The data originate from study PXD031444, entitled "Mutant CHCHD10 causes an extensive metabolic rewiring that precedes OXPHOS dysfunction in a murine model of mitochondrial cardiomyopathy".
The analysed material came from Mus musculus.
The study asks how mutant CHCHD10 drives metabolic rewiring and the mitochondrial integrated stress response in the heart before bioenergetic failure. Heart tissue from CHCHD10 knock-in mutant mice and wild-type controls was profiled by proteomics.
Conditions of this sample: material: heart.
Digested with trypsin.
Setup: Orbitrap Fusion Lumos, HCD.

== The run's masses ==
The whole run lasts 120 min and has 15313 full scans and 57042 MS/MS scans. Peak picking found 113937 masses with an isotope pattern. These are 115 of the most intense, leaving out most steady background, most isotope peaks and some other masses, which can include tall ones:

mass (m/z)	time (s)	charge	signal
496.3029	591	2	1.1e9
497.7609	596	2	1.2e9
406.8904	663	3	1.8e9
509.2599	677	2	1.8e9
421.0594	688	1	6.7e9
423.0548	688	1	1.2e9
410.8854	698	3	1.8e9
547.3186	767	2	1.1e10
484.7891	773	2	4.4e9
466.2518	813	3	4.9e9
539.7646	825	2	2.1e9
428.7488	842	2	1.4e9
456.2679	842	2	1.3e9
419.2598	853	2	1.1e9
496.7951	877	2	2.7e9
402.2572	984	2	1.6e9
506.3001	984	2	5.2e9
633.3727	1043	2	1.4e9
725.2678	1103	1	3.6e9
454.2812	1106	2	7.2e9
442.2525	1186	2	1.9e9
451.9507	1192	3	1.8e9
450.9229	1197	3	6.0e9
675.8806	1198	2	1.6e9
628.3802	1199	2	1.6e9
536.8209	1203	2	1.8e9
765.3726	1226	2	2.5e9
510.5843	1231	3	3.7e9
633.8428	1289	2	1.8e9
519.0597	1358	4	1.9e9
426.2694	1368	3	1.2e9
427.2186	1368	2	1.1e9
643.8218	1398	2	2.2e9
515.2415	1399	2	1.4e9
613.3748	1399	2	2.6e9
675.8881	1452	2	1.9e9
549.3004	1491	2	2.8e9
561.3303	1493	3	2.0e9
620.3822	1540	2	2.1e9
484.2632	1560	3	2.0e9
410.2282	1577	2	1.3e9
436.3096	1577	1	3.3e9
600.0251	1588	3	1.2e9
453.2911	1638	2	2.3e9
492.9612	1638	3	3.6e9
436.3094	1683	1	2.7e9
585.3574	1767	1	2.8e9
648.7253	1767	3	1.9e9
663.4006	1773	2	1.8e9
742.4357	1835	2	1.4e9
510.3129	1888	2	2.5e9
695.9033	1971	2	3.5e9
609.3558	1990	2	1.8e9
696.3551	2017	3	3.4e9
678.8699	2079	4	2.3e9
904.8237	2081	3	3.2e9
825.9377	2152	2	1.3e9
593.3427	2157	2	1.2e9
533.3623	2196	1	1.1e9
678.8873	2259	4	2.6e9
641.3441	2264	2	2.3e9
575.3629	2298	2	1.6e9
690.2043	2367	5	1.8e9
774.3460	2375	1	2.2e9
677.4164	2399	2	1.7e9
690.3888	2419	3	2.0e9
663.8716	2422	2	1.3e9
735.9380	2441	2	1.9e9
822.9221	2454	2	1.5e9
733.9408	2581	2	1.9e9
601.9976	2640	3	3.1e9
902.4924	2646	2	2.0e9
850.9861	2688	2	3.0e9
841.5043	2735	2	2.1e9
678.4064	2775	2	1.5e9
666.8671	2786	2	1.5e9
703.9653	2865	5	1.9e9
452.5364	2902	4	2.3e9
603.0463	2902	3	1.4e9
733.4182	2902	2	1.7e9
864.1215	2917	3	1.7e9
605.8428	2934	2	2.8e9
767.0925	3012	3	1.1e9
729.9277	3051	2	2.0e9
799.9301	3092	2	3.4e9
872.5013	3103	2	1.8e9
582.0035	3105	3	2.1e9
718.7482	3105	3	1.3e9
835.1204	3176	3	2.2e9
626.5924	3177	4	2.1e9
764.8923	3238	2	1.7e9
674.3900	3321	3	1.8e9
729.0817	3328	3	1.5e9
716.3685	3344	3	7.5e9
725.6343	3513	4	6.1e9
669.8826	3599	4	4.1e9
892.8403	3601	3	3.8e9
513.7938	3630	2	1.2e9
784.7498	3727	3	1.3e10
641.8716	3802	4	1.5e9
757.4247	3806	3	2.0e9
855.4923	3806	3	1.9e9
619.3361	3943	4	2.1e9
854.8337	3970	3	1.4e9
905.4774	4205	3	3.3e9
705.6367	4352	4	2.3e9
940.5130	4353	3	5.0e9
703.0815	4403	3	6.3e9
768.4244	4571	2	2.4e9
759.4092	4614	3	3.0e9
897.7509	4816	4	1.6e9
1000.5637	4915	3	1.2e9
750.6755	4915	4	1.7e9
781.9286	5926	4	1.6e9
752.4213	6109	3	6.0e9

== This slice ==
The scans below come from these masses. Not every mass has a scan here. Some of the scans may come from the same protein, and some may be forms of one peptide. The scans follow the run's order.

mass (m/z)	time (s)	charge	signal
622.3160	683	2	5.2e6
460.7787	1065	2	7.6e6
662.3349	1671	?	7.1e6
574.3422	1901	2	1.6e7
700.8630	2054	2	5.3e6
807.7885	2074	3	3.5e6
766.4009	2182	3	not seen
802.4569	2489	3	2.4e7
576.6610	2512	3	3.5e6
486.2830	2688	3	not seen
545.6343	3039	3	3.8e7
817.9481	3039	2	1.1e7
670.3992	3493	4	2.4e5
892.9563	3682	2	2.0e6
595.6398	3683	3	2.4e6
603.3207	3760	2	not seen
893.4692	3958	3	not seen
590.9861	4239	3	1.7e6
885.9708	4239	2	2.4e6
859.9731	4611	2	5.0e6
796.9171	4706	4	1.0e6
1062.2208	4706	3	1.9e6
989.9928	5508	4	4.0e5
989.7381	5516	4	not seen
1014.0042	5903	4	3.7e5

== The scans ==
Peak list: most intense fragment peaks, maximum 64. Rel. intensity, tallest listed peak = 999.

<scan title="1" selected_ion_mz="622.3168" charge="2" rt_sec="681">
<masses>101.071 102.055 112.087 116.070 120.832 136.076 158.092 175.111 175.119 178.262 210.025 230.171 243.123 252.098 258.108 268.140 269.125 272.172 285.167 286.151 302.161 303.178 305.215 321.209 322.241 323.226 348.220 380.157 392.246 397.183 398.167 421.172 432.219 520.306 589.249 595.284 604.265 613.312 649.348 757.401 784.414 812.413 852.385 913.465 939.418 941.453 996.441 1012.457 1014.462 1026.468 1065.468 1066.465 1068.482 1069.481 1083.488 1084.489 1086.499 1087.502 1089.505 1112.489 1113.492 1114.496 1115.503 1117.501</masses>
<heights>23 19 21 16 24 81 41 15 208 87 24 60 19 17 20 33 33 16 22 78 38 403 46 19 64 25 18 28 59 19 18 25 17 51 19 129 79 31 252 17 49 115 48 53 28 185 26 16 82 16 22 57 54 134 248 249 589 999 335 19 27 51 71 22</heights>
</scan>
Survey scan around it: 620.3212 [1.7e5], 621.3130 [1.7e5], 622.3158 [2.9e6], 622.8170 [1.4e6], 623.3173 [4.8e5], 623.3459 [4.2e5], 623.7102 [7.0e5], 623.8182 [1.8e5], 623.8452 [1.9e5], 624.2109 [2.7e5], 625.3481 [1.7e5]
Putative peptide: [+304.2071]-SQEYEQR
How sure: 99%
Protein: Cytoskeleton-associated protein 4 (Ckap4, Q8BMK4)
Fragment matches: 303.178 -> y2, 649.348 -> b3, 175.119 -> y1, 941.453 -> b5, 595.284 -> y4, 812.413 -> b4, 136.076 -> imm. Y, 286.151 -> y2-NH3, 392.246 -> b1, 913.465 -> a5, 520.306 -> b2, 784.414 -> a4, 852.385 -> y6, 305.215 -> intact tag, 158.092 -> y1-NH3, 613.312 -> p-H2O^2, 421.172 -> int QEY, 101.071 -> imm. Q, 285.167 -> y2-H2O, 112.087 -> imm. R-NH3, 102.055 -> imm. E, 432.219 -> y3

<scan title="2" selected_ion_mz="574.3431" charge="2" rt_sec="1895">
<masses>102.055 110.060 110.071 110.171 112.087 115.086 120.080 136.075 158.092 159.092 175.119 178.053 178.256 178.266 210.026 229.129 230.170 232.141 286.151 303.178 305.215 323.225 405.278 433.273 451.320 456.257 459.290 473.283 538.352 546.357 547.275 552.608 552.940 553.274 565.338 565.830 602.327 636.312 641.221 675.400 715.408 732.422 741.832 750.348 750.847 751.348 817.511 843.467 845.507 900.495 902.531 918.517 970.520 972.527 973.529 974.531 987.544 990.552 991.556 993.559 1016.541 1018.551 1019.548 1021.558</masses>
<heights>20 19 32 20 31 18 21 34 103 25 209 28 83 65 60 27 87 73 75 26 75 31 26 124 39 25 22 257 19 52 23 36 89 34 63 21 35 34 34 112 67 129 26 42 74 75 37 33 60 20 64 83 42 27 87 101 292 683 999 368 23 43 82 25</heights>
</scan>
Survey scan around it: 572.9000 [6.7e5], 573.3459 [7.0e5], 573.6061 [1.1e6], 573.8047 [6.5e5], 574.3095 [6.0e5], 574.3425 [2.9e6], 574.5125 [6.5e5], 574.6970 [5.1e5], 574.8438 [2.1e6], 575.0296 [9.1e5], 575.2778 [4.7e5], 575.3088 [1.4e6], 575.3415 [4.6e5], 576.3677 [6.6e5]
Putative peptide: [+304.2071]-QIEGLGAR
How sure: 99%
Protein: Cytoskeleton-associated protein 4 (Ckap4, Q8BMK4)
Fragment matches: 473.283 -> y5, 175.119 -> y1, 732.422 -> b4, 433.273 -> b1, 675.400 -> b3, 158.092 -> y1-NH3, 286.151 -> y3-NH3, 305.215 -> intact tag, 715.408 -> y7, 902.531 -> b6, 565.338 -> p-H2O^2, 845.507 -> b5, 546.357 -> b2, 817.511 -> a5, 602.327 -> y6, 112.087 -> imm. R-NH3, 229.129 -> y2-NH3, 303.178 -> y3, 405.278 -> a1, 456.257 -> y5-NH3, 565.830 -> p-NH3^2, 102.055 -> imm. E

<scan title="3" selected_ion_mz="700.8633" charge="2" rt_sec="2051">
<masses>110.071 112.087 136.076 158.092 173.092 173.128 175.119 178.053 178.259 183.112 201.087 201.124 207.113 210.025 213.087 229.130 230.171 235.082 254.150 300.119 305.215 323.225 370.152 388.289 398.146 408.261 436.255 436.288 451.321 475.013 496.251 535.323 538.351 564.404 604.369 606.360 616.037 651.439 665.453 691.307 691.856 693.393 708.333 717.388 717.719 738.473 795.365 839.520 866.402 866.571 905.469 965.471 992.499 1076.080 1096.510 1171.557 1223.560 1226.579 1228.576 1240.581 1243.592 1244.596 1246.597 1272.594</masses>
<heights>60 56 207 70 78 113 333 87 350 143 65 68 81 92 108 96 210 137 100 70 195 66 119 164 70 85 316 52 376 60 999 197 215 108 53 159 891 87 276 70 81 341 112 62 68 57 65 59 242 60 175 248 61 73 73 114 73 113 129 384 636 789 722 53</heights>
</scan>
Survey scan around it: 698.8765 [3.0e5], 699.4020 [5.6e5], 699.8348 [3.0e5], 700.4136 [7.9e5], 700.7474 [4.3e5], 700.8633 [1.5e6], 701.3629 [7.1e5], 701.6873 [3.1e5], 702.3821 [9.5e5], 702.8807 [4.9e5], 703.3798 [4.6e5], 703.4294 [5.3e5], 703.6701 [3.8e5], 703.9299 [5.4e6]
Putative peptide: [+304.2071]-MVASPDSYAR
How sure: 99%
Protein: Alpha-sarcoglycan (Sgca, P82350)
Fragment matches: 496.251 -> y4, 693.393 -> b4, 175.119 -> y1, 436.255 -> b1, 965.471 -> y9, 866.402 -> y8, 136.076 -> imm. Y, 535.323 -> b2, 305.215 -> intact tag, 905.469 -> b6, 606.360 -> b3, 708.333 -> y6, 229.130 -> y2-NH3, 408.261 -> a1, 691.856 -> p-H2O^2, 691.307 -> y6-NH3, 300.119 -> int SPD, 158.092 -> y1-NH3, 795.365 -> y7, 992.499 -> b7, 112.087 -> imm. R-NH3

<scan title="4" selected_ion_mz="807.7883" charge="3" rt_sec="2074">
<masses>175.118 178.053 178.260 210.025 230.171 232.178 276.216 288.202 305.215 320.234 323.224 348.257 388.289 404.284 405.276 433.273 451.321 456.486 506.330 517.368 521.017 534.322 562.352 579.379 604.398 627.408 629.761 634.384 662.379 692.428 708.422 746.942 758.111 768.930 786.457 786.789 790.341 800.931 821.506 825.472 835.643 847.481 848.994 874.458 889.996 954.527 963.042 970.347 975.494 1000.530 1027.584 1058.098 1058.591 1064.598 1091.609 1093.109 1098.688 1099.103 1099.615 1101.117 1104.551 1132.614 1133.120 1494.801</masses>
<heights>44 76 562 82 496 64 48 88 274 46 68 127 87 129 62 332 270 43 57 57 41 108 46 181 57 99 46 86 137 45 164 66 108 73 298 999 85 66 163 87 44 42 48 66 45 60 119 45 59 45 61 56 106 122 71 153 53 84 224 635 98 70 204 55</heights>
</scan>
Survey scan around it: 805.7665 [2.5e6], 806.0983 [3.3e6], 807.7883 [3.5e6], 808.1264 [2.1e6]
Putative peptide: [+304.2071]-QTQM[+15.9949]ETEK[+304.2071]LEQK[+304.2071]
How sure: 99%
Protein: Presequence protease, mitochondrial (Pitrm1, Q8K411)
Fragment matches: 433.273 -> b1, 786.457 -> p-CH4SO^3, 305.215 -> intact tag, 451.321 -> y1, 579.379 -> y2, 708.422 -> y3, 821.506 -> y4, 662.379 -> b3, 534.322 -> b2, 627.408 -> y5^2, 1104.551 -> b7-CH4SO, 634.384 -> a3, 874.458 -> b5-CH4SO, 800.931 -> b8^2, 405.276 -> a1, 506.330 -> a2, 562.352 -> y2-NH3

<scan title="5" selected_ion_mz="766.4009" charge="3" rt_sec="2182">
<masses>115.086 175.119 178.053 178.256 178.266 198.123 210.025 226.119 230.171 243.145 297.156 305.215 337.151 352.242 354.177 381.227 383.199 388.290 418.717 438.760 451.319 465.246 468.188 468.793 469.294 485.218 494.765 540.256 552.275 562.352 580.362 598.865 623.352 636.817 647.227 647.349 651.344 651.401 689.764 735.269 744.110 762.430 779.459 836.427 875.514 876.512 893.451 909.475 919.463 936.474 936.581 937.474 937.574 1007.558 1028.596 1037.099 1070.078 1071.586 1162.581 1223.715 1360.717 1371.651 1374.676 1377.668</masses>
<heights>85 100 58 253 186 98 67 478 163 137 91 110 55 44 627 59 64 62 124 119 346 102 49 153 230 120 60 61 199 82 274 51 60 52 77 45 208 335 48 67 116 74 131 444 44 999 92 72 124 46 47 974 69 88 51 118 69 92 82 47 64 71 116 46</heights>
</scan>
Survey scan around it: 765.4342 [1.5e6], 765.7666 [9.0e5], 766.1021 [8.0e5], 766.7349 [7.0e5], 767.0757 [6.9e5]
Putative peptide: [+304.2071]-C[+57.0215]SVNATPQQMPQAEK[+304.2071]
How sure: 99%
Protein: Presequence protease, mitochondrial (Pitrm1, Q8K411)
Fragment matches: 876.512 -> y5, 937.474 -> b6, 354.177 -> int PQQ, 226.119 -> int PQ, 836.427 -> b5, 451.319 -> y1, 651.401 -> y3, 580.362 -> y2, 651.344 -> b3, 552.275 -> b2, 779.459 -> y4, 919.463 -> b6-H2O, 485.218 -> int PQQM, 438.760 -> y5^2, 305.215 -> intact tag, 465.246 -> b1, 198.123 -> int PQ-CO, 297.156 -> int PQA, 1007.558 -> y6, 1162.581 -> b8, 562.352 -> y2-H2O, 762.430 -> y4-NH3, 909.475 -> a6, 1360.717 -> y9, 623.352 -> a3, 381.227 -> y4-H2O^2

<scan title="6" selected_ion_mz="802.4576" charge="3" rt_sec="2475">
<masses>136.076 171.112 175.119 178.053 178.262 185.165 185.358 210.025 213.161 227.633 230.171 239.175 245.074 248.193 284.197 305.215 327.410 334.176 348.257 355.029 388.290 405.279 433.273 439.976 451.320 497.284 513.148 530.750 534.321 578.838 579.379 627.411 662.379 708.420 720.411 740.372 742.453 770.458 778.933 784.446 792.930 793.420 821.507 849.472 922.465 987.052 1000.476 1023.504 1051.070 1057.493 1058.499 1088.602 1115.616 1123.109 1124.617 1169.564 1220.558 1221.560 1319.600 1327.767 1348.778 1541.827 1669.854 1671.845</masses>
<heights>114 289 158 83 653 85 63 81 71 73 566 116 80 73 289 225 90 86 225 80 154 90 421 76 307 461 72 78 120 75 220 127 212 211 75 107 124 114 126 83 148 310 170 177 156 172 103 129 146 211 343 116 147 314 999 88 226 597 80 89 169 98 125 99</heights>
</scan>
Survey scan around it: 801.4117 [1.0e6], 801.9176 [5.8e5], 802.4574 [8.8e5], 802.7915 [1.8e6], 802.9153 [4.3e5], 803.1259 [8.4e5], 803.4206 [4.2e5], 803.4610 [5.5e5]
Compared with scan 4, this peptide measures about 15.99 Da lighter. Recurring here: that scan's b1, b2, b3, y1, y2, y3, y4 and y5^2. Moved by the same mass, divided by the ion's charge: that scan's b8^2 to 792.930.
Putative peptide: [+304.2071]-QTQMETEK[+304.2071]LEQK[+304.2071]
How sure: 99%
Protein: Presequence protease, mitochondrial (Pitrm1, Q8K411)
Fragment matches: 433.273 -> b1, 793.420 -> b4, 451.320 -> y1, 305.215 -> intact tag, 579.379 -> y2, 662.379 -> b3, 708.420 -> y3, 849.472 -> b9^2, 987.052 -> y11^2, 821.507 -> y4, 922.465 -> b5, 792.930 -> b8^2, 1023.504 -> b6, 627.411 -> y5^2, 742.453 -> y7^2, 534.321 -> b2, 405.279 -> a1

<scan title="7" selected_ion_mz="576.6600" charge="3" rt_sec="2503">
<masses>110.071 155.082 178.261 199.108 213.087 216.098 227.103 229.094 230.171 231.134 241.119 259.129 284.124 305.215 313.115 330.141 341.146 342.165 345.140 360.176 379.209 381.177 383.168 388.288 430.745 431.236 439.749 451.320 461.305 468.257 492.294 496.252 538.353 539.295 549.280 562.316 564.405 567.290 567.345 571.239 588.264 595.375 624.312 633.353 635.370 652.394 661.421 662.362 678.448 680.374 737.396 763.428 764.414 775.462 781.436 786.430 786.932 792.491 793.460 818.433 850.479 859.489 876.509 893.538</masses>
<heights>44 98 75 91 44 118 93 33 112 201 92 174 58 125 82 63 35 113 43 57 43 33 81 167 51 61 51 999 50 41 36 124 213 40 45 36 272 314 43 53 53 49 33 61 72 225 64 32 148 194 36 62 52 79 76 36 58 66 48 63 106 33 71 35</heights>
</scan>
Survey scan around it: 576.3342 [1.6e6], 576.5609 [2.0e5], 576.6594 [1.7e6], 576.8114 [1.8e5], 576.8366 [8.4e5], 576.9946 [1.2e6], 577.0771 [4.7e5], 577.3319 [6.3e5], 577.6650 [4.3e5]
Putative peptide: STHGLAILGPENSK[+304.2071]
How sure: 99%
Protein: Presequence protease, mitochondrial (Pitrm1, Q8K411)
Fragment matches: 451.320 -> y1, 567.290 -> b6, 652.394 -> y3, 538.353 -> y2, 680.374 -> b7, 305.215 -> intact tag, 496.252 -> b5, 850.479 -> b9, 155.082 -> int GP, 227.103 -> int PE, 199.108 -> int PE-CO, 383.168 -> b4, 781.436 -> y4, 635.370 -> y3-NH3, 763.428 -> y4-H2O, 431.236 -> y5-NH3^2, 284.124 -> int GPE, 764.414 -> y4-NH3, 439.749 -> y5^2, 430.745 -> y5-H2O^2, 793.460 -> b8, 549.280 -> b6-H2O, 110.071 -> imm. H, 379.209 -> int HGLA, 468.257 -> y6^2, 539.295 -> a6, 341.146 -> int PEN, 662.362 -> b7-H2O

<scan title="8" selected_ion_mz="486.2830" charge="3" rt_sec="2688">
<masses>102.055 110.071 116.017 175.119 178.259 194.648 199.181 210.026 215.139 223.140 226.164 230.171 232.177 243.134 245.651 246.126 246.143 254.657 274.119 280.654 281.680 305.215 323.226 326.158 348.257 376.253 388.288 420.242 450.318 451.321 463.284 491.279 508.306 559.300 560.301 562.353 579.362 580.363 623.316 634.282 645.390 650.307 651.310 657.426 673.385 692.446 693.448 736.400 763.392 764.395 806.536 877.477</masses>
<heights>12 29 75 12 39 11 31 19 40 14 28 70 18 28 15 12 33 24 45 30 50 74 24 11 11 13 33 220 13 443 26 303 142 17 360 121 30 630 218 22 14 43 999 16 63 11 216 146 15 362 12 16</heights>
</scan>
Putative peptide: [+304.2071]-DAC[+57.0215]IIEK[+304.2071]
How sure: 99%
Protein: Cytochrome c oxidase copper chaperone (Cox17, P56394)
Fragment matches: 651.310 -> b3, 580.363 -> y2, 451.321 -> y1, 764.395 -> b4, 491.279 -> b2, 420.242 -> b1, 623.316 -> a3, 693.448 -> y3, 736.400 -> a4, 562.353 -> y2-H2O, 305.215 -> intact tag, 281.680 -> y2-H2O^2, 215.139 -> int IE-CO, 243.134 -> int IE, 226.164 -> y1^2, 463.284 -> a2, 877.477 -> b5, 102.055 -> imm. E, 806.536 -> y4

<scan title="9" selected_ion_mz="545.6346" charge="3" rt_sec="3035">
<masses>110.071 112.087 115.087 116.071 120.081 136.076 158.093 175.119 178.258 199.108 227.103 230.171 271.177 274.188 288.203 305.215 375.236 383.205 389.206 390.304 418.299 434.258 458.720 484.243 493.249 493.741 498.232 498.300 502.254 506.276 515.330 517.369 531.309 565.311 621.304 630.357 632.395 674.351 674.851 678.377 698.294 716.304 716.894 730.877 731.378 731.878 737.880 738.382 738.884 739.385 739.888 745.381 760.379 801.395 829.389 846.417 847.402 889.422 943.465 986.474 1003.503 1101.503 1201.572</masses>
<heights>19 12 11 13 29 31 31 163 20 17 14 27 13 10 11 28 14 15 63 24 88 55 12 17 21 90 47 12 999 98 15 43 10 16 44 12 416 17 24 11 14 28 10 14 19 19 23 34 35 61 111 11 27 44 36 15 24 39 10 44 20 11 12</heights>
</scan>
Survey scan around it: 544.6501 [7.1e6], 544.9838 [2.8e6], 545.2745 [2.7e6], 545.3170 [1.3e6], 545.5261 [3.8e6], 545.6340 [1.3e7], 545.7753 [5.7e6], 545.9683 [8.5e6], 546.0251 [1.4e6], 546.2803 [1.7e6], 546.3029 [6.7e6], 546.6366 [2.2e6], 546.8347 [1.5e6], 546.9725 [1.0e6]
Putative peptide: [+304.2071]-LVDPERDMSLR
How sure: 99%
Protein: Caprin-1 (Caprin1, Q60865)
Fragment matches: 502.254 -> y8^2, 632.395 -> b3, 175.119 -> y1, 506.276 -> y4, 493.741 -> y8-NH3^2, 418.299 -> b1, 389.206 -> y6^2, 498.232 -> int DPER, 621.304 -> y5, 986.474 -> y8-NH3, 517.369 -> b2, 889.422 -> y7-NH3, 158.093 -> y1-NH3, 716.304 -> int PERDMS, 305.215 -> intact tag, 760.379 -> y6-NH3, 390.304 -> a1, 674.851 -> b9^2 M+1, 493.249 -> y8-H2O^2, 1003.503 -> y8, 199.108 -> int PE-CO, 674.351 -> b9^2, 565.311 -> b7^2, 383.205 -> int PER, 227.103 -> int PE, 375.236 -> y3, 271.177 -> y2-NH3, 112.087 -> imm. R-NH3, 1101.503 -> y9-NH3, 288.203 -> y2

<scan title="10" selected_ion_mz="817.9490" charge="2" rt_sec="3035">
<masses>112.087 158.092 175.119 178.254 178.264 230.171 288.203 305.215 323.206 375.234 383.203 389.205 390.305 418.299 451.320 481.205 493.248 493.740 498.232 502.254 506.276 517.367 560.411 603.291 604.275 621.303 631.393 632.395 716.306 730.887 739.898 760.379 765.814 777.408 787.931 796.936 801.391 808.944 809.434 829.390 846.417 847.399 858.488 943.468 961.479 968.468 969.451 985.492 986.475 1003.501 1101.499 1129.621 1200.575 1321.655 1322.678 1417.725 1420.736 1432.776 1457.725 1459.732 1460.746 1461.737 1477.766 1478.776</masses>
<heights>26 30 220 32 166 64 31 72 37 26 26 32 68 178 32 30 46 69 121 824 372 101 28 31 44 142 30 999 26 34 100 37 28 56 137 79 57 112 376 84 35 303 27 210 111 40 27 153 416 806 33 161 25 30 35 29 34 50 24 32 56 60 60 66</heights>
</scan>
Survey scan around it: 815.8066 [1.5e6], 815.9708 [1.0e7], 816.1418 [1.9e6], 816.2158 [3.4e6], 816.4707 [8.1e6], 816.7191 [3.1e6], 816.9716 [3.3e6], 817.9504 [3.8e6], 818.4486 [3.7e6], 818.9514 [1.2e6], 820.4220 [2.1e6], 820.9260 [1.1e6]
The same neutral mass as scan 9, at another charge and at about the same time. Recurring here: scan 9's y1, y2, y3, y4, y5, y6^2, y8 and y8^2.
Putative peptide: [+304.2071]-LVDPERDMSLR
How sure: 99%
Protein: Caprin-1 (Caprin1, Q60865)
Fragment matches: 632.395 -> b3, 502.254 -> y8^2, 1003.501 -> y8, 986.475 -> y8-NH3, 809.434 -> p-NH3^2, 506.276 -> y4, 175.119 -> y1, 418.299 -> b1, 1129.621 -> b7, 985.492 -> y8-H2O, 621.303 -> y5, 498.232 -> int DPER, 808.944 -> p-H2O^2, 517.367 -> b2, 305.215 -> intact tag, 493.740 -> y8-NH3^2, 390.305 -> a1, 777.408 -> y6, 493.248 -> y8-H2O^2, 604.275 -> y5-NH3, 760.379 -> y6-NH3, 730.887 -> b10^2, 1101.499 -> y9-NH3, 389.205 -> y6^2, 288.203 -> y2, 603.291 -> y5-H2O, 158.092 -> y1-NH3, 858.488 -> b5, 112.087 -> imm. R-NH3, 375.234 -> y3, 383.203 -> int PER, 716.306 -> int PERDMS, 1200.575 -> y10-NH3

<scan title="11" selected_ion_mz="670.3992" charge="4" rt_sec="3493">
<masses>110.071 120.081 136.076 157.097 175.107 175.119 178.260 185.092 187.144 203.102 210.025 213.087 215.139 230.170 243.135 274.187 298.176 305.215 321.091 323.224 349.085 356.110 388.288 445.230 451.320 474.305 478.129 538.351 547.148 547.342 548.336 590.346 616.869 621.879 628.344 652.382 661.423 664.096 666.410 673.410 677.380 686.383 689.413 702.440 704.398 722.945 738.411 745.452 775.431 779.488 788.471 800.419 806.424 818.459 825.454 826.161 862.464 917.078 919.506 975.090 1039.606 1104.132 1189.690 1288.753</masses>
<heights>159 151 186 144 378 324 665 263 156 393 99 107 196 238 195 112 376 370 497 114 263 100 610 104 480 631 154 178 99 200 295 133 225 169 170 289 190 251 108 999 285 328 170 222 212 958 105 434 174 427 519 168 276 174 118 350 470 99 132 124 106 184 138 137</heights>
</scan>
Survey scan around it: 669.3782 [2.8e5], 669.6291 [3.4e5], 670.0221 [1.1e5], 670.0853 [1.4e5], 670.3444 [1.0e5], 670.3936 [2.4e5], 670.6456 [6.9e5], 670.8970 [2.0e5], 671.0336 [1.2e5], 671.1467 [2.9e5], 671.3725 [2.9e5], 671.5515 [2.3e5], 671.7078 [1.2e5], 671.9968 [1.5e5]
Putative peptide: TTIEEDK[+304.2071]IVLK[+304.2071]NPDLSVR
How sure: 99%
Protein: Actin-histidine N-methyltransferase (Setd3, Q91WC0)
Fragment matches: 673.410 -> y9^2, 722.945 -> y10^2, 474.305 -> y4, 788.471 -> y15^3, 745.452 -> y14^3, 779.488 -> y11^2, 203.102 -> b2, 175.107 -> a2, 298.176 -> b3-H2O, 305.215 -> intact tag, 826.161 -> y16^3, 686.383 -> y6, 175.119 -> y1, 548.336 -> int DK[+304.2071], 677.380 -> int EDK[+304.2071], 806.424 -> int EEDK[+304.2071], 185.092 -> b2-H2O, 664.096 -> y12^3, 616.869 -> y8^2, 702.440 -> y13^3, 215.139 -> int TI, 243.135 -> int IE, 661.423 -> int DK[+304.2071]I, 187.144 -> int TI-CO, 274.187 -> y2, 213.087 -> int PD, 445.230 -> b4

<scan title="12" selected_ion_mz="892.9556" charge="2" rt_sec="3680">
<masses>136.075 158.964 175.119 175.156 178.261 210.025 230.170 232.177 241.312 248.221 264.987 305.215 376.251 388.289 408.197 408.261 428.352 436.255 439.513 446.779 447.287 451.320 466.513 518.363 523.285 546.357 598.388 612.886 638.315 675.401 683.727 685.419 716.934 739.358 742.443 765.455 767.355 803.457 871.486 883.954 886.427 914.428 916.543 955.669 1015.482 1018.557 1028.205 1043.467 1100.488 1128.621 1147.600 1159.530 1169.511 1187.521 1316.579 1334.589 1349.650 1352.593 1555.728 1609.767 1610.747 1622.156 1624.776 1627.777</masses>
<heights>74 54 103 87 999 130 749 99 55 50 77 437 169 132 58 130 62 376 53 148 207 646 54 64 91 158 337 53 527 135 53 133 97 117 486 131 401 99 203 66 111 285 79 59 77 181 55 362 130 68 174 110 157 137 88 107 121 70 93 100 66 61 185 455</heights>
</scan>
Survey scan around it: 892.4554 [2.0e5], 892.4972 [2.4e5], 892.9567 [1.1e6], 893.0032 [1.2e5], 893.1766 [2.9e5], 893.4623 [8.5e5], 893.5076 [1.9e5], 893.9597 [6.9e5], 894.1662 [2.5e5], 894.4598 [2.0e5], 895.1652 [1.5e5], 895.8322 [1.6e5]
Putative peptide: [+304.2071]-MSDEFEGSFK[+304.2071]
How sure: 99%
Protein: Bcl2-associated agonist of cell death (Bad, Q61337)
Fragment matches: 451.320 -> y1, 638.315 -> b3, 742.443 -> y4, 305.215 -> intact tag, 767.355 -> b4, 436.255 -> b1, 1043.467 -> b6, 598.388 -> y2, 914.428 -> b5, 871.486 -> y5, 1018.557 -> y6, 1147.600 -> y7, 1169.511 -> b8-H2O, 1187.521 -> b8, 685.419 -> y3, 1100.488 -> b7, 408.261 -> a1, 1349.650 -> y9, 739.358 -> a4, 886.427 -> a5, 1159.530 -> a8, 1334.589 -> b9, 523.285 -> b2, 1316.579 -> b9-H2O, 883.954 -> p-H2O^2
Probably co-isolated: [+304.2071]-AAVEQLTEEQK[+304.2071]NEFK[+304.2071]/3 at m/z 892.84, with 447.287 -> b2, 546.357 -> b3, 675.401 -> b4, 803.457 -> b5, 916.543 -> b6

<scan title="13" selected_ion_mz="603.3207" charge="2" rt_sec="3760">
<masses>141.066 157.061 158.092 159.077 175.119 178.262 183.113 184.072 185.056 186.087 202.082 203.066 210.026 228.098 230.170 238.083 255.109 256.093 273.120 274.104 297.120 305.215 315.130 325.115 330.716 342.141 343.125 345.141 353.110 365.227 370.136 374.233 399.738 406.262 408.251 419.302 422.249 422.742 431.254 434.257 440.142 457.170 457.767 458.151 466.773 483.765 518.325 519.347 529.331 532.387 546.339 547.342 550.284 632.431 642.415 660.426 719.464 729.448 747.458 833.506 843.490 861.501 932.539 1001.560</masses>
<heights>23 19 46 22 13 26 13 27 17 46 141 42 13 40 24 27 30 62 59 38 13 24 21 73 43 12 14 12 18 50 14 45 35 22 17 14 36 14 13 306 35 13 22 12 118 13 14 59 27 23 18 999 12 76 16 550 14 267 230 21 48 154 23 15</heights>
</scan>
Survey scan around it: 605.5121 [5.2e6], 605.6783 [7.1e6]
Putative peptide: no confident match

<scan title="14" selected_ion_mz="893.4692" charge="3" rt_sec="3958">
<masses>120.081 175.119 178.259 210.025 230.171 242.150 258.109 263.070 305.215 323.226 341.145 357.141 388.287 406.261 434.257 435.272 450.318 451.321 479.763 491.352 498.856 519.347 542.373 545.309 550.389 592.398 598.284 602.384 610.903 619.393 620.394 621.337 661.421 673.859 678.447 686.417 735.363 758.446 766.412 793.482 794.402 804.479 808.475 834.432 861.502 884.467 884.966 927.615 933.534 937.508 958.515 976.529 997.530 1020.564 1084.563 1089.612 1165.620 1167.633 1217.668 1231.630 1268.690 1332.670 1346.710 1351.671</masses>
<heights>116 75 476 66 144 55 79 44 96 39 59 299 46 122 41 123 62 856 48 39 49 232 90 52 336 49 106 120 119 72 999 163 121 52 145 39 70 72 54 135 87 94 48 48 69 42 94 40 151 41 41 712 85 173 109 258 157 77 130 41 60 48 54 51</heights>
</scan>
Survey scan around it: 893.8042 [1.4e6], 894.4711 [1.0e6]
Putative peptide: [+304.2071]-TLTPSGDLQETFSGM[+15.9949]DQVK[+304.2071]
How sure: 99%
Protein: Presequence protease, mitochondrial (Pitrm1, Q8K411)
Fragment matches: 620.394 -> b3, 451.321 -> y1, 976.529 -> b7, 550.389 -> y2, 357.141 -> int PSGD, 1089.612 -> b8, 519.347 -> b2, 1020.564 -> y7-CH4SO, 933.534 -> y6-CH4SO, 678.447 -> y3, 1217.668 -> b9, 406.261 -> b1, 661.421 -> y3-NH3, 602.384 -> b3-H2O, 120.081 -> imm. F, 1084.563 -> y7, 598.284 -> int PSGDLQ, 305.215 -> intact tag, 804.479 -> b5, 997.530 -> y6, 258.109 -> int QE, 1167.633 -> y8-CH4SO, 861.502 -> b6, 242.150 -> int LQ, 1346.710 -> b10, 592.398 -> a3, 1332.670 -> y9, 263.070 -> int M[+15.9949]D, 958.515 -> b7-H2O, 1231.630 -> y8, 491.352 -> a2

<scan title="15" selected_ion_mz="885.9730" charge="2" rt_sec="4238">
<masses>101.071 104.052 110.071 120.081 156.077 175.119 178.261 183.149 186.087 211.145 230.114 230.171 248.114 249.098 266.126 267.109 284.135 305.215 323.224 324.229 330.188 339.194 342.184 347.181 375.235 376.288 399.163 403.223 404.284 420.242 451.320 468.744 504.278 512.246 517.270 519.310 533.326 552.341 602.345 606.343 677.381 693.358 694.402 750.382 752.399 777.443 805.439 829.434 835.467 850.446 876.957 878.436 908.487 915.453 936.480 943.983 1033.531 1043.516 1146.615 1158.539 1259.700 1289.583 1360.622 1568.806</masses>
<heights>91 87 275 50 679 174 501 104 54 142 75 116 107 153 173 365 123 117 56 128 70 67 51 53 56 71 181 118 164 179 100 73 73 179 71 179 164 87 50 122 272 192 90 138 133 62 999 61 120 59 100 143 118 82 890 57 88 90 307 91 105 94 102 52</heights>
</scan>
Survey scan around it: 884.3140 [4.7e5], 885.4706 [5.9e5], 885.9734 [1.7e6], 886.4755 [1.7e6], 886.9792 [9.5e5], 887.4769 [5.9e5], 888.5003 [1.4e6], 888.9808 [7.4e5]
Putative peptide: [+304.2071]-VDSAQMPLILDQH
How sure: 99%
Protein: Alpha-sarcoglycan (Sgca, P82350)
Fragment matches: 805.439 -> b5, 936.480 -> b6, 156.077 -> y1, 267.109 -> y2-NH3, 1146.615 -> b8, 110.071 -> imm. H, 677.381 -> b4, 399.163 -> y3, 512.246 -> y4, 519.310 -> b2, 266.126 -> y2-H2O, 404.284 -> b1, 211.145 -> int PL, 324.229 -> int PLI, 284.135 -> y2, 606.343 -> b3, 835.467 -> y7, 908.487 -> a6, 305.215 -> intact tag, 1259.700 -> b9, 183.149 -> int PL-CO, 101.071 -> imm. Q, 1033.531 -> b7, 552.341 -> int PLILD, 104.052 -> imm. M, 376.288 -> a1, 777.443 -> a5, 342.184 -> int MPL

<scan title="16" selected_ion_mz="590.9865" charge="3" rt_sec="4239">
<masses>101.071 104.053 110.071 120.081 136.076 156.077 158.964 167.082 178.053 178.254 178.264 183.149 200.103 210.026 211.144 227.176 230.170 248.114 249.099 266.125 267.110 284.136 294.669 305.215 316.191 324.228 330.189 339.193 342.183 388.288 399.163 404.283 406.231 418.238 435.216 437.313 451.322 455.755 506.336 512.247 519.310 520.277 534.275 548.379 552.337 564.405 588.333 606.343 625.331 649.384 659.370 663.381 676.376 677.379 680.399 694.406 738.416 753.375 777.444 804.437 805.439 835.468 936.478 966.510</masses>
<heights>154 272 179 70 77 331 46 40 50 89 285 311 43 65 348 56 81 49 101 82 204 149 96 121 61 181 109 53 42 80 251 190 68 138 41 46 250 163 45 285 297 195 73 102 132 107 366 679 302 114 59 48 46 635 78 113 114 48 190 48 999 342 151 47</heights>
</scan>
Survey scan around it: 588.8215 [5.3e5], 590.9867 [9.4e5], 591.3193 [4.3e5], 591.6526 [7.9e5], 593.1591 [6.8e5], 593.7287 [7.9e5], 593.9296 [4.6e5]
Same neutral mass as scan 15, at another charge and at about the same time. Recurring here: that scan's b4, b5, b6, y1, y2, y3, y4 and y7.
Putative peptide: [+304.2071]-VDSAQMPLILDQH
How sure: 99%
Protein: Alpha-sarcoglycan (Sgca, P82350)
Fragment matches: 805.439 -> b5, 606.343 -> b3, 677.379 -> b4, 588.333 -> b3-H2O, 211.144 -> int PL, 835.468 -> y7, 156.077 -> y1, 183.149 -> int PL-CO, 625.331 -> y5, 519.310 -> b2, 512.247 -> y4, 104.053 -> imm. M, 399.163 -> y3, 267.110 -> y2-NH3, 777.444 -> a5, 404.283 -> b1, 324.228 -> int PLI, 110.071 -> imm. H, 101.071 -> imm. Q, 936.478 -> b6, 284.136 -> y2, 418.238 -> y7^2, 552.337 -> int PLILD, 305.215 -> intact tag, 649.384 -> a4, 738.416 -> y6, 266.125 -> y2-H2O, 680.399 -> int PLILDQ, 659.370 -> b4-H2O, 227.176 -> int LI, 248.114 -> y4-NH3^2, 966.510 -> y8, 437.313 -> int PLIL, 200.103 -> int AQ, 342.183 -> int MPL

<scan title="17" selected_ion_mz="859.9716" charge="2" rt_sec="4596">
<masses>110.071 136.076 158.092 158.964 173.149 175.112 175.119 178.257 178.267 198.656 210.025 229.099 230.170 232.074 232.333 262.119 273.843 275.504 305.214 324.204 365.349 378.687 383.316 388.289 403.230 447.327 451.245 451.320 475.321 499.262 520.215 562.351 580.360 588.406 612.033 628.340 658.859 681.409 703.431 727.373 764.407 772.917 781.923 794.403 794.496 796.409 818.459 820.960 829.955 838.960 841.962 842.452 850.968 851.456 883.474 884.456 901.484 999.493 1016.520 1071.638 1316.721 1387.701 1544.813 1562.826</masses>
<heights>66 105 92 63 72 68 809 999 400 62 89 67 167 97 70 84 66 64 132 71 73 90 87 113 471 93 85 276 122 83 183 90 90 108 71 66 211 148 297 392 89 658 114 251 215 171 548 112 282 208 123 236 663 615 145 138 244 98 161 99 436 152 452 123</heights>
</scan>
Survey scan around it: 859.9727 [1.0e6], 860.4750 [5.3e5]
Putative peptide: [+304.2071]-GLLDDLRNDLDR
How sure: 99%
Protein: Cytoskeleton-associated protein 4 (Ckap4, Q8BMK4)
Fragment matches: 175.119 -> y1, 850.968 -> p-H2O^2, 772.917 -> b11^2, 851.456 -> p-NH3^2, 818.459 -> b5, 403.230 -> y3, 1544.813 -> b11, 1316.721 -> b9, 703.431 -> b4, 901.484 -> y7, 658.859 -> b9^2, 1016.520 -> y8, 883.474 -> y7-H2O, 884.456 -> y7-NH3, 305.214 -> intact tag, 475.321 -> b2, 588.406 -> b3, 999.493 -> y8-NH3, 447.327 -> a2, 158.092 -> y1-NH3, 764.407 -> b11-NH3^2, 451.245 -> y7^2, 499.262 -> int DLRN

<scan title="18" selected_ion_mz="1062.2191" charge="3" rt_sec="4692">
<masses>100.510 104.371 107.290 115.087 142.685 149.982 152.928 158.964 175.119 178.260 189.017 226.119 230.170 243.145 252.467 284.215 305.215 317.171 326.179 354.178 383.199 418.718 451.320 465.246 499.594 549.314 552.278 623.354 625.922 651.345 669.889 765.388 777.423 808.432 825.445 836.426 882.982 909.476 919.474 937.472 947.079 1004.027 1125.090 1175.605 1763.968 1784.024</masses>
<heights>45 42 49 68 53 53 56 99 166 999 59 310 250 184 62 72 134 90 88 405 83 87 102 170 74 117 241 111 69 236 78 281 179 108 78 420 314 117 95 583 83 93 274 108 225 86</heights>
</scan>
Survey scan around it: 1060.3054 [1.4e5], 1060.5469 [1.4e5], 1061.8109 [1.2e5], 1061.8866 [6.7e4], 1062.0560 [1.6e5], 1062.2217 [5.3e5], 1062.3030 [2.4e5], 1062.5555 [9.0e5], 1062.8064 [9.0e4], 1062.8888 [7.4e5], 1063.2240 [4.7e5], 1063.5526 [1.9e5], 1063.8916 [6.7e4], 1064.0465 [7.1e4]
Relative to scan 5, the neutral mass is about 887.45 Da heavier. Recurring here: that scan's b1, b2, b3, b5 and b6. Shifted by that mass: scan 5's y5 to 1763.968 (y12 here).
Putative peptide: [+304.2071]-C[+57.0215]SVNATPQQMPQAEK[+304.2071]EVENFLR
How sure: 99%
Protein: Presequence protease, mitochondrial (Pitrm1, Q8K411)
Fragment matches: 937.472 -> b6, 836.426 -> b5, 354.178 -> int PQQ, 765.388 -> b4, 552.278 -> b2, 651.345 -> b3, 1763.968 -> y12, 777.423 -> y6, 465.246 -> b1, 175.119 -> y1, 305.215 -> intact tag, 909.476 -> a6, 549.314 -> y4, 623.354 -> a3, 808.432 -> a5, 825.445 -> y11-NH3^2, 669.889 -> y8^2

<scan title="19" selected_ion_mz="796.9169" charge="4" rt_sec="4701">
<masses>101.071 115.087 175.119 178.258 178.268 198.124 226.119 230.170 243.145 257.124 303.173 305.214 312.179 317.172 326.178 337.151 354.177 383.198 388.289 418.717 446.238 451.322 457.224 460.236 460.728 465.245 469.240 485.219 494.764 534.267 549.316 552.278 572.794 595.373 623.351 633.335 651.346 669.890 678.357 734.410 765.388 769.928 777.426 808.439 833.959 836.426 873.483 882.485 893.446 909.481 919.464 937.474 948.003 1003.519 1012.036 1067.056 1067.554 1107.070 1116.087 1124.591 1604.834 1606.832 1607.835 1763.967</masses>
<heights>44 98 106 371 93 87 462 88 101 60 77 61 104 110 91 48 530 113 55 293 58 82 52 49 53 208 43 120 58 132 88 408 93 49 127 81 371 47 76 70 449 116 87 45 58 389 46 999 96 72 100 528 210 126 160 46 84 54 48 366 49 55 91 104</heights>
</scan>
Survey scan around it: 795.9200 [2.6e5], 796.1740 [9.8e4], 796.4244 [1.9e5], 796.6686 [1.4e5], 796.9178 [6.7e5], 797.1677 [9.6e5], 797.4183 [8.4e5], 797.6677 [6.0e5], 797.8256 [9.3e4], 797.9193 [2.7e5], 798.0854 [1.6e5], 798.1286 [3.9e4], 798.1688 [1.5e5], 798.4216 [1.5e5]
Same neutral mass as scan 18, in a different charge state and at about the same time. Shared peaks include scan 18's b4, b5, b6, y1, y4, y6, y8^2 and y12.
Putative peptide: [+304.2071]-C[+57.0215]SVNATPQQMPQAEK[+304.2071]EVENFLR
How sure: 99%
Protein: Presequence protease, mitochondrial (Pitrm1, Q8K411)
Fragment matches: 882.485 -> y12^2, 354.177 -> int PQQ, 937.474 -> b6, 226.119 -> int PQ, 765.388 -> b4, 552.278 -> b2, 836.426 -> b5, 651.346 -> b3, 1124.591 -> y16^2, 948.003 -> y13^2, 465.245 -> b1, 1012.036 -> y14^2, 534.267 -> b2-H2O, 623.351 -> a3, 1003.519 -> y14-NH3^2, 485.219 -> int PQQM, 769.928 -> y10^2, 175.119 -> y1, 1763.967 -> y12, 919.464 -> b6-H2O, 549.316 -> y4, 198.124 -> int PQ-CO, 777.426 -> y6, 1067.554 -> y15-NH3^2, 633.335 -> b3-H2O, 678.357 -> y5, 909.481 -> a6, 734.410 -> y9^2, 305.214 -> intact tag, 257.124 -> int QQ, 833.959 -> y11^2, 1116.087 -> y16-NH3^2, 669.890 -> y8^2, 1067.056 -> y15-H2O^2, 873.483 -> y12-H2O^2, 101.071 -> imm. Q

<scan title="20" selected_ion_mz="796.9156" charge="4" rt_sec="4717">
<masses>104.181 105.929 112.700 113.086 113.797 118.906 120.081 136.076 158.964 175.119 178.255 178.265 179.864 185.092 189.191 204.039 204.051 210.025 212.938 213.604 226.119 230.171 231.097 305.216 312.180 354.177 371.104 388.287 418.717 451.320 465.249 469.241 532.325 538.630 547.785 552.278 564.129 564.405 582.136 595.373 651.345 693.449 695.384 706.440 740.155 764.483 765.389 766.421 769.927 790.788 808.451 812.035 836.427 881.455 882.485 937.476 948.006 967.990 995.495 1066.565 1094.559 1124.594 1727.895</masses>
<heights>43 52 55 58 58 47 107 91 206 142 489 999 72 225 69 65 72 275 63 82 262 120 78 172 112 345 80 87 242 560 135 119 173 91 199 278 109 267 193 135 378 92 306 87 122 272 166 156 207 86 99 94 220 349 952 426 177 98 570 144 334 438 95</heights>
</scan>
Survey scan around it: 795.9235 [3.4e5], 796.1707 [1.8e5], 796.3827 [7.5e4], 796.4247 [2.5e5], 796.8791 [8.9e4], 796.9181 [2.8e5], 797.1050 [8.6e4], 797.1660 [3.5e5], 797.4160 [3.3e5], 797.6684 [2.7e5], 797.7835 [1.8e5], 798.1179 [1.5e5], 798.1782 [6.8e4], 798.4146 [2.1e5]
Same neutral mass as scan 18, in a different charge state and at about the same time. Shared peaks include that scan's b1, b2, b3, b4, b5, b6 and y1.
Putative peptide: [+304.2071]-C[+57.0215]SVNATPQQMPQAEK[+304.2071]EVENFLR
How sure: 90%
Protein: Presequence protease, mitochondrial (Pitrm1, Q8K411)
Fragment matches: 882.485 -> y12^2, 1124.594 -> y16^2, 937.476 -> b6, 651.345 -> b3, 354.177 -> int PQQ, 552.278 -> b2, 836.427 -> b5, 769.927 -> y10^2, 948.006 -> y13^2, 305.216 -> intact tag, 765.389 -> b4, 175.119 -> y1, 465.249 -> b1, 120.081 -> imm. F

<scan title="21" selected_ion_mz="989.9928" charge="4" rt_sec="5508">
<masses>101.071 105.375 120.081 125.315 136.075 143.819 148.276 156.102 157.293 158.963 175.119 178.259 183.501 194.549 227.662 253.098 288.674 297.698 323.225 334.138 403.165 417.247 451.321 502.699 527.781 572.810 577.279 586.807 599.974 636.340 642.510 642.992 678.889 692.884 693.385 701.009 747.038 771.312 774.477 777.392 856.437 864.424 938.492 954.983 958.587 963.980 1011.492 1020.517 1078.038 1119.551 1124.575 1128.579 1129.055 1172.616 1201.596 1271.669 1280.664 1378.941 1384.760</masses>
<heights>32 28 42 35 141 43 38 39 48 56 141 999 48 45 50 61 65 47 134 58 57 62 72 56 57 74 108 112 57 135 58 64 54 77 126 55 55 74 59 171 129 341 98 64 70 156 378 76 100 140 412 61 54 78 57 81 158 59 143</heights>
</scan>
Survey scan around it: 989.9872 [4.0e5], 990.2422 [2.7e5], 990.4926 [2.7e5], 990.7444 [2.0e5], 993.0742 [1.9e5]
Putative peptide: [+304.2071]-TGGMSVTPHVLPDDSQLDTYEQGVLFSSLC[+57.0215]LER picked at isotope +1
How sure: 98%
Protein: Presequence protease, mitochondrial (Pitrm1, Q8K411)
Fragment matches: 1124.575 -> y9, 1011.492 -> y8, 864.424 -> y7, 777.392 -> y6, 1280.664 -> y11, 963.980 -> b16^2, 1384.760 -> b11, 175.119 -> y1, 136.075 -> imm. Y, 1119.551 -> b19-H2O^2, 636.340 -> b10^2, 856.437 -> b14^2, 693.385 -> b11^2 M+1, 586.807 -> b9^2, 577.279 -> y4, 1078.038 -> b18^2, 938.492 -> b7, 1271.669 -> b10, 1172.616 -> b9, 692.884 -> b11^2, 1020.517 -> b17^2, 954.983 -> b16-H2O^2, 417.247 -> y3, 403.165 -> int C[+57.0215]LE, 120.081 -> imm. F, 101.071 -> imm. Q

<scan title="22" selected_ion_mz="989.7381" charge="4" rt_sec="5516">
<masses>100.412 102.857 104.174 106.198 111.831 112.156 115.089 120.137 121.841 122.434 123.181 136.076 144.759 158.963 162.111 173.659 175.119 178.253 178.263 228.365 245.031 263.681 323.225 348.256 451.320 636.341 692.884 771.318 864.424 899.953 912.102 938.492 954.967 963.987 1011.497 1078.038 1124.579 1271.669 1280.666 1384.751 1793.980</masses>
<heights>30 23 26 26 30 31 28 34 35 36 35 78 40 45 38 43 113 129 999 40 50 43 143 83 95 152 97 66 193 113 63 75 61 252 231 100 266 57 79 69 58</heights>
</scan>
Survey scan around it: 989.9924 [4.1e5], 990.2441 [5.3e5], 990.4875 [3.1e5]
Putative peptide: [+304.2071]-TGGMSVTPHVLPDDSQLDTYEQGVLFSSLC[+57.0215]LER
How sure: 90%
Protein: Presequence protease, mitochondrial (Pitrm1, Q8K411)
Fragment matches: 1124.579 -> y9, 963.987 -> b16^2, 1011.497 -> y8, 864.424 -> y7, 636.341 -> b10^2, 899.953 -> b15^2, 175.119 -> y1, 1078.038 -> b18^2, 692.884 -> b11^2, 1280.666 -> y11, 136.076 -> imm. Y, 938.492 -> b7, 1384.751 -> b11, 954.967 -> b16-H2O^2, 1271.669 -> b10

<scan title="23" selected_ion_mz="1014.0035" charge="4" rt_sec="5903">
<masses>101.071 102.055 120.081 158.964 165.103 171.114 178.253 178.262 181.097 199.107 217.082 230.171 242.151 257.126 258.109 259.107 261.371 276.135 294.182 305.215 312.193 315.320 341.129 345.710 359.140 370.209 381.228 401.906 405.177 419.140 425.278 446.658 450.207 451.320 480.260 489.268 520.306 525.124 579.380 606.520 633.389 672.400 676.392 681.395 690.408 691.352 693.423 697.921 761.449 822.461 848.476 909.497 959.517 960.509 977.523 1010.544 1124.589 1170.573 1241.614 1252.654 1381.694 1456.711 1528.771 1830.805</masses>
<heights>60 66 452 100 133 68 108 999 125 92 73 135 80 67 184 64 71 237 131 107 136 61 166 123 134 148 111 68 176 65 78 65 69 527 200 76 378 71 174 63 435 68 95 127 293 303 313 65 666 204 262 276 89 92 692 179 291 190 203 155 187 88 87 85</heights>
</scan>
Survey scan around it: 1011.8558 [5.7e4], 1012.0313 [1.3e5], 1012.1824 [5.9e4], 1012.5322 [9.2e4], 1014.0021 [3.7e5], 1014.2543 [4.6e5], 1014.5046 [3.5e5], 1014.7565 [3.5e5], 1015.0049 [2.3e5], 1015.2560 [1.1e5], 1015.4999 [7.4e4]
Putative peptide: [+304.2071]-SQIGASEFQEFC[+57.0215]PTILQQLDSQAC[+57.0215]TSENQK[+304.2071]
How sure: 99%
Protein: Metal cation symporter ZIP14 (Slc39a14, Q75N73)
Fragment matches: 977.523 -> b7, 761.449 -> b5, 451.320 -> y1, 120.081 -> imm. F, 633.389 -> b3, 520.306 -> b2, 693.423 -> y3, 690.408 -> b4, 1124.589 -> b8, 909.497 -> y5, 848.476 -> b6, 276.135 -> int FQ, 822.461 -> y4, 1241.614 -> y8, 1170.573 -> y7, 1381.694 -> b10, 258.109 -> int QE, 1010.544 -> y6, 405.177 -> int EFQ, 579.380 -> y2, 341.129 -> int C[+57.0215]PT-H2O, 1252.654 -> b9, 370.209 -> int LQQ, 312.193 -> int PTI, 359.140 -> int C[+57.0215]PT, 294.182 -> int PTI-H2O, 681.395 -> int PTILQQ, 181.097 -> int PT-H2O, 305.215 -> intact tag, 676.392 -> y3-NH3, 199.107 -> int PT, 959.517 -> b7-H2O, 1456.711 -> y10, 1528.771 -> b11, 242.151 -> int QI, 425.278 -> int PTIL, 217.082 -> int SE, 171.114 -> int IG, 672.400 -> b4-H2O, 257.126 -> int QQ, 102.055 -> imm. E, 101.071 -> imm. Q

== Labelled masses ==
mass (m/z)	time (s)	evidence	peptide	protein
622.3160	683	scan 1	[+304.2071]-SQEYEQR	Ckap4
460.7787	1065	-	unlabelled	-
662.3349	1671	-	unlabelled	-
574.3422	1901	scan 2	[+304.2071]-QIEGLGAR	Ckap4
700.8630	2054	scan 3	[+304.2071]-MVASPDSYAR	Sgca
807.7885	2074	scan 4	[+304.2071]-QTQM[+15.9949]ETEK[+304.2071]LEQK[+304.2071]	Pitrm1
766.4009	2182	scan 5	[+304.2071]-C[+57.0215]SVNATPQQMPQAEK[+304.2071]	Pitrm1
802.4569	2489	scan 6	[+304.2071]-QTQMETEK[+304.2071]LEQK[+304.2071]	Pitrm1
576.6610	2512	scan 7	STHGLAILGPENSK[+304.2071]	Pitrm1
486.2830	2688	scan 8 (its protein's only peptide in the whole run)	[+304.2071]-DAC[+57.0215]IIEK[+304.2071]	Cox17 (rests on one peptide)
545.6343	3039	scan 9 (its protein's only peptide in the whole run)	[+304.2071]-LVDPERDMSLR	Caprin1 (rests on one peptide)
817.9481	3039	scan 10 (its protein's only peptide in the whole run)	[+304.2071]-LVDPERDMSLR	Caprin1 (rests on one peptide)
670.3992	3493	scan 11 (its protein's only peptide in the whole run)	TTIEEDK[+304.2071]IVLK[+304.2071]NPDLSVR	Setd3 (rests on one peptide)
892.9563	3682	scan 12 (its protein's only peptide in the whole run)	[+304.2071]-MSDEFEGSFK[+304.2071]	Bad (rests on one peptide)
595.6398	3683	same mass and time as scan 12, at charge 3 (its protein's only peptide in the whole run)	[+304.2071]-MSDEFEGSFK[+304.2071]	Bad (rests on one peptide)
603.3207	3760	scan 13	unlabelled	-
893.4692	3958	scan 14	[+304.2071]-TLTPSGDLQETFSGM[+15.9949]DQVK[+304.2071]	Pitrm1
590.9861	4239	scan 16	[+304.2071]-VDSAQMPLILDQH	Sgca
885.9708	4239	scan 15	[+304.2071]-VDSAQMPLILDQH	Sgca
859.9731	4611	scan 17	[+304.2071]-GLLDDLRNDLDR	Ckap4
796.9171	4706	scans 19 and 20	[+304.2071]-C[+57.0215]SVNATPQQMPQAEK[+304.2071]EVENFLR	Pitrm1
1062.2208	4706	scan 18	[+304.2071]-C[+57.0215]SVNATPQQMPQAEK[+304.2071]EVENFLR	Pitrm1
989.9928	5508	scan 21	[+304.2071]-TGGMSVTPHVLPDDSQLDTYEQGVLFSSLC[+57.0215]LER picked at isotope +1	Pitrm1
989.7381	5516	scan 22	[+304.2071]-TGGMSVTPHVLPDDSQLDTYEQGVLFSSLC[+57.0215]LER	Pitrm1
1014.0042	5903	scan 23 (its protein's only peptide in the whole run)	[+304.2071]-SQIGASEFQEFC[+57.0215]PTILQQLDSQAC[+57.0215]TSENQK[+304.2071]	Slc39a14 (rests on one peptide)

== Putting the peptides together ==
- Scans 1, 2 and 17: 3 peptides of Cytoskeleton-associated protein 4 (Ckap4, Q8BMK4). These scans cover residues 385-392, 421-427 and 552-563 of its 575 residues.
- Scans 3, 15 and 16: 2 peptides of Alpha-sarcoglycan (Sgca, P82350). These scans cover residues 212-221 and 375-387 of its 387 residues.
- Scans 4, 5, 6, 7, 14, 18, 19, 20, 21 and 22: 6 peptides of Presequence protease, mitochondrial (Pitrm1, Q8K411). These scans cover residues 514-525, 643-675, 729-747, 780-801 and 1013-1026 of its 1036 residues.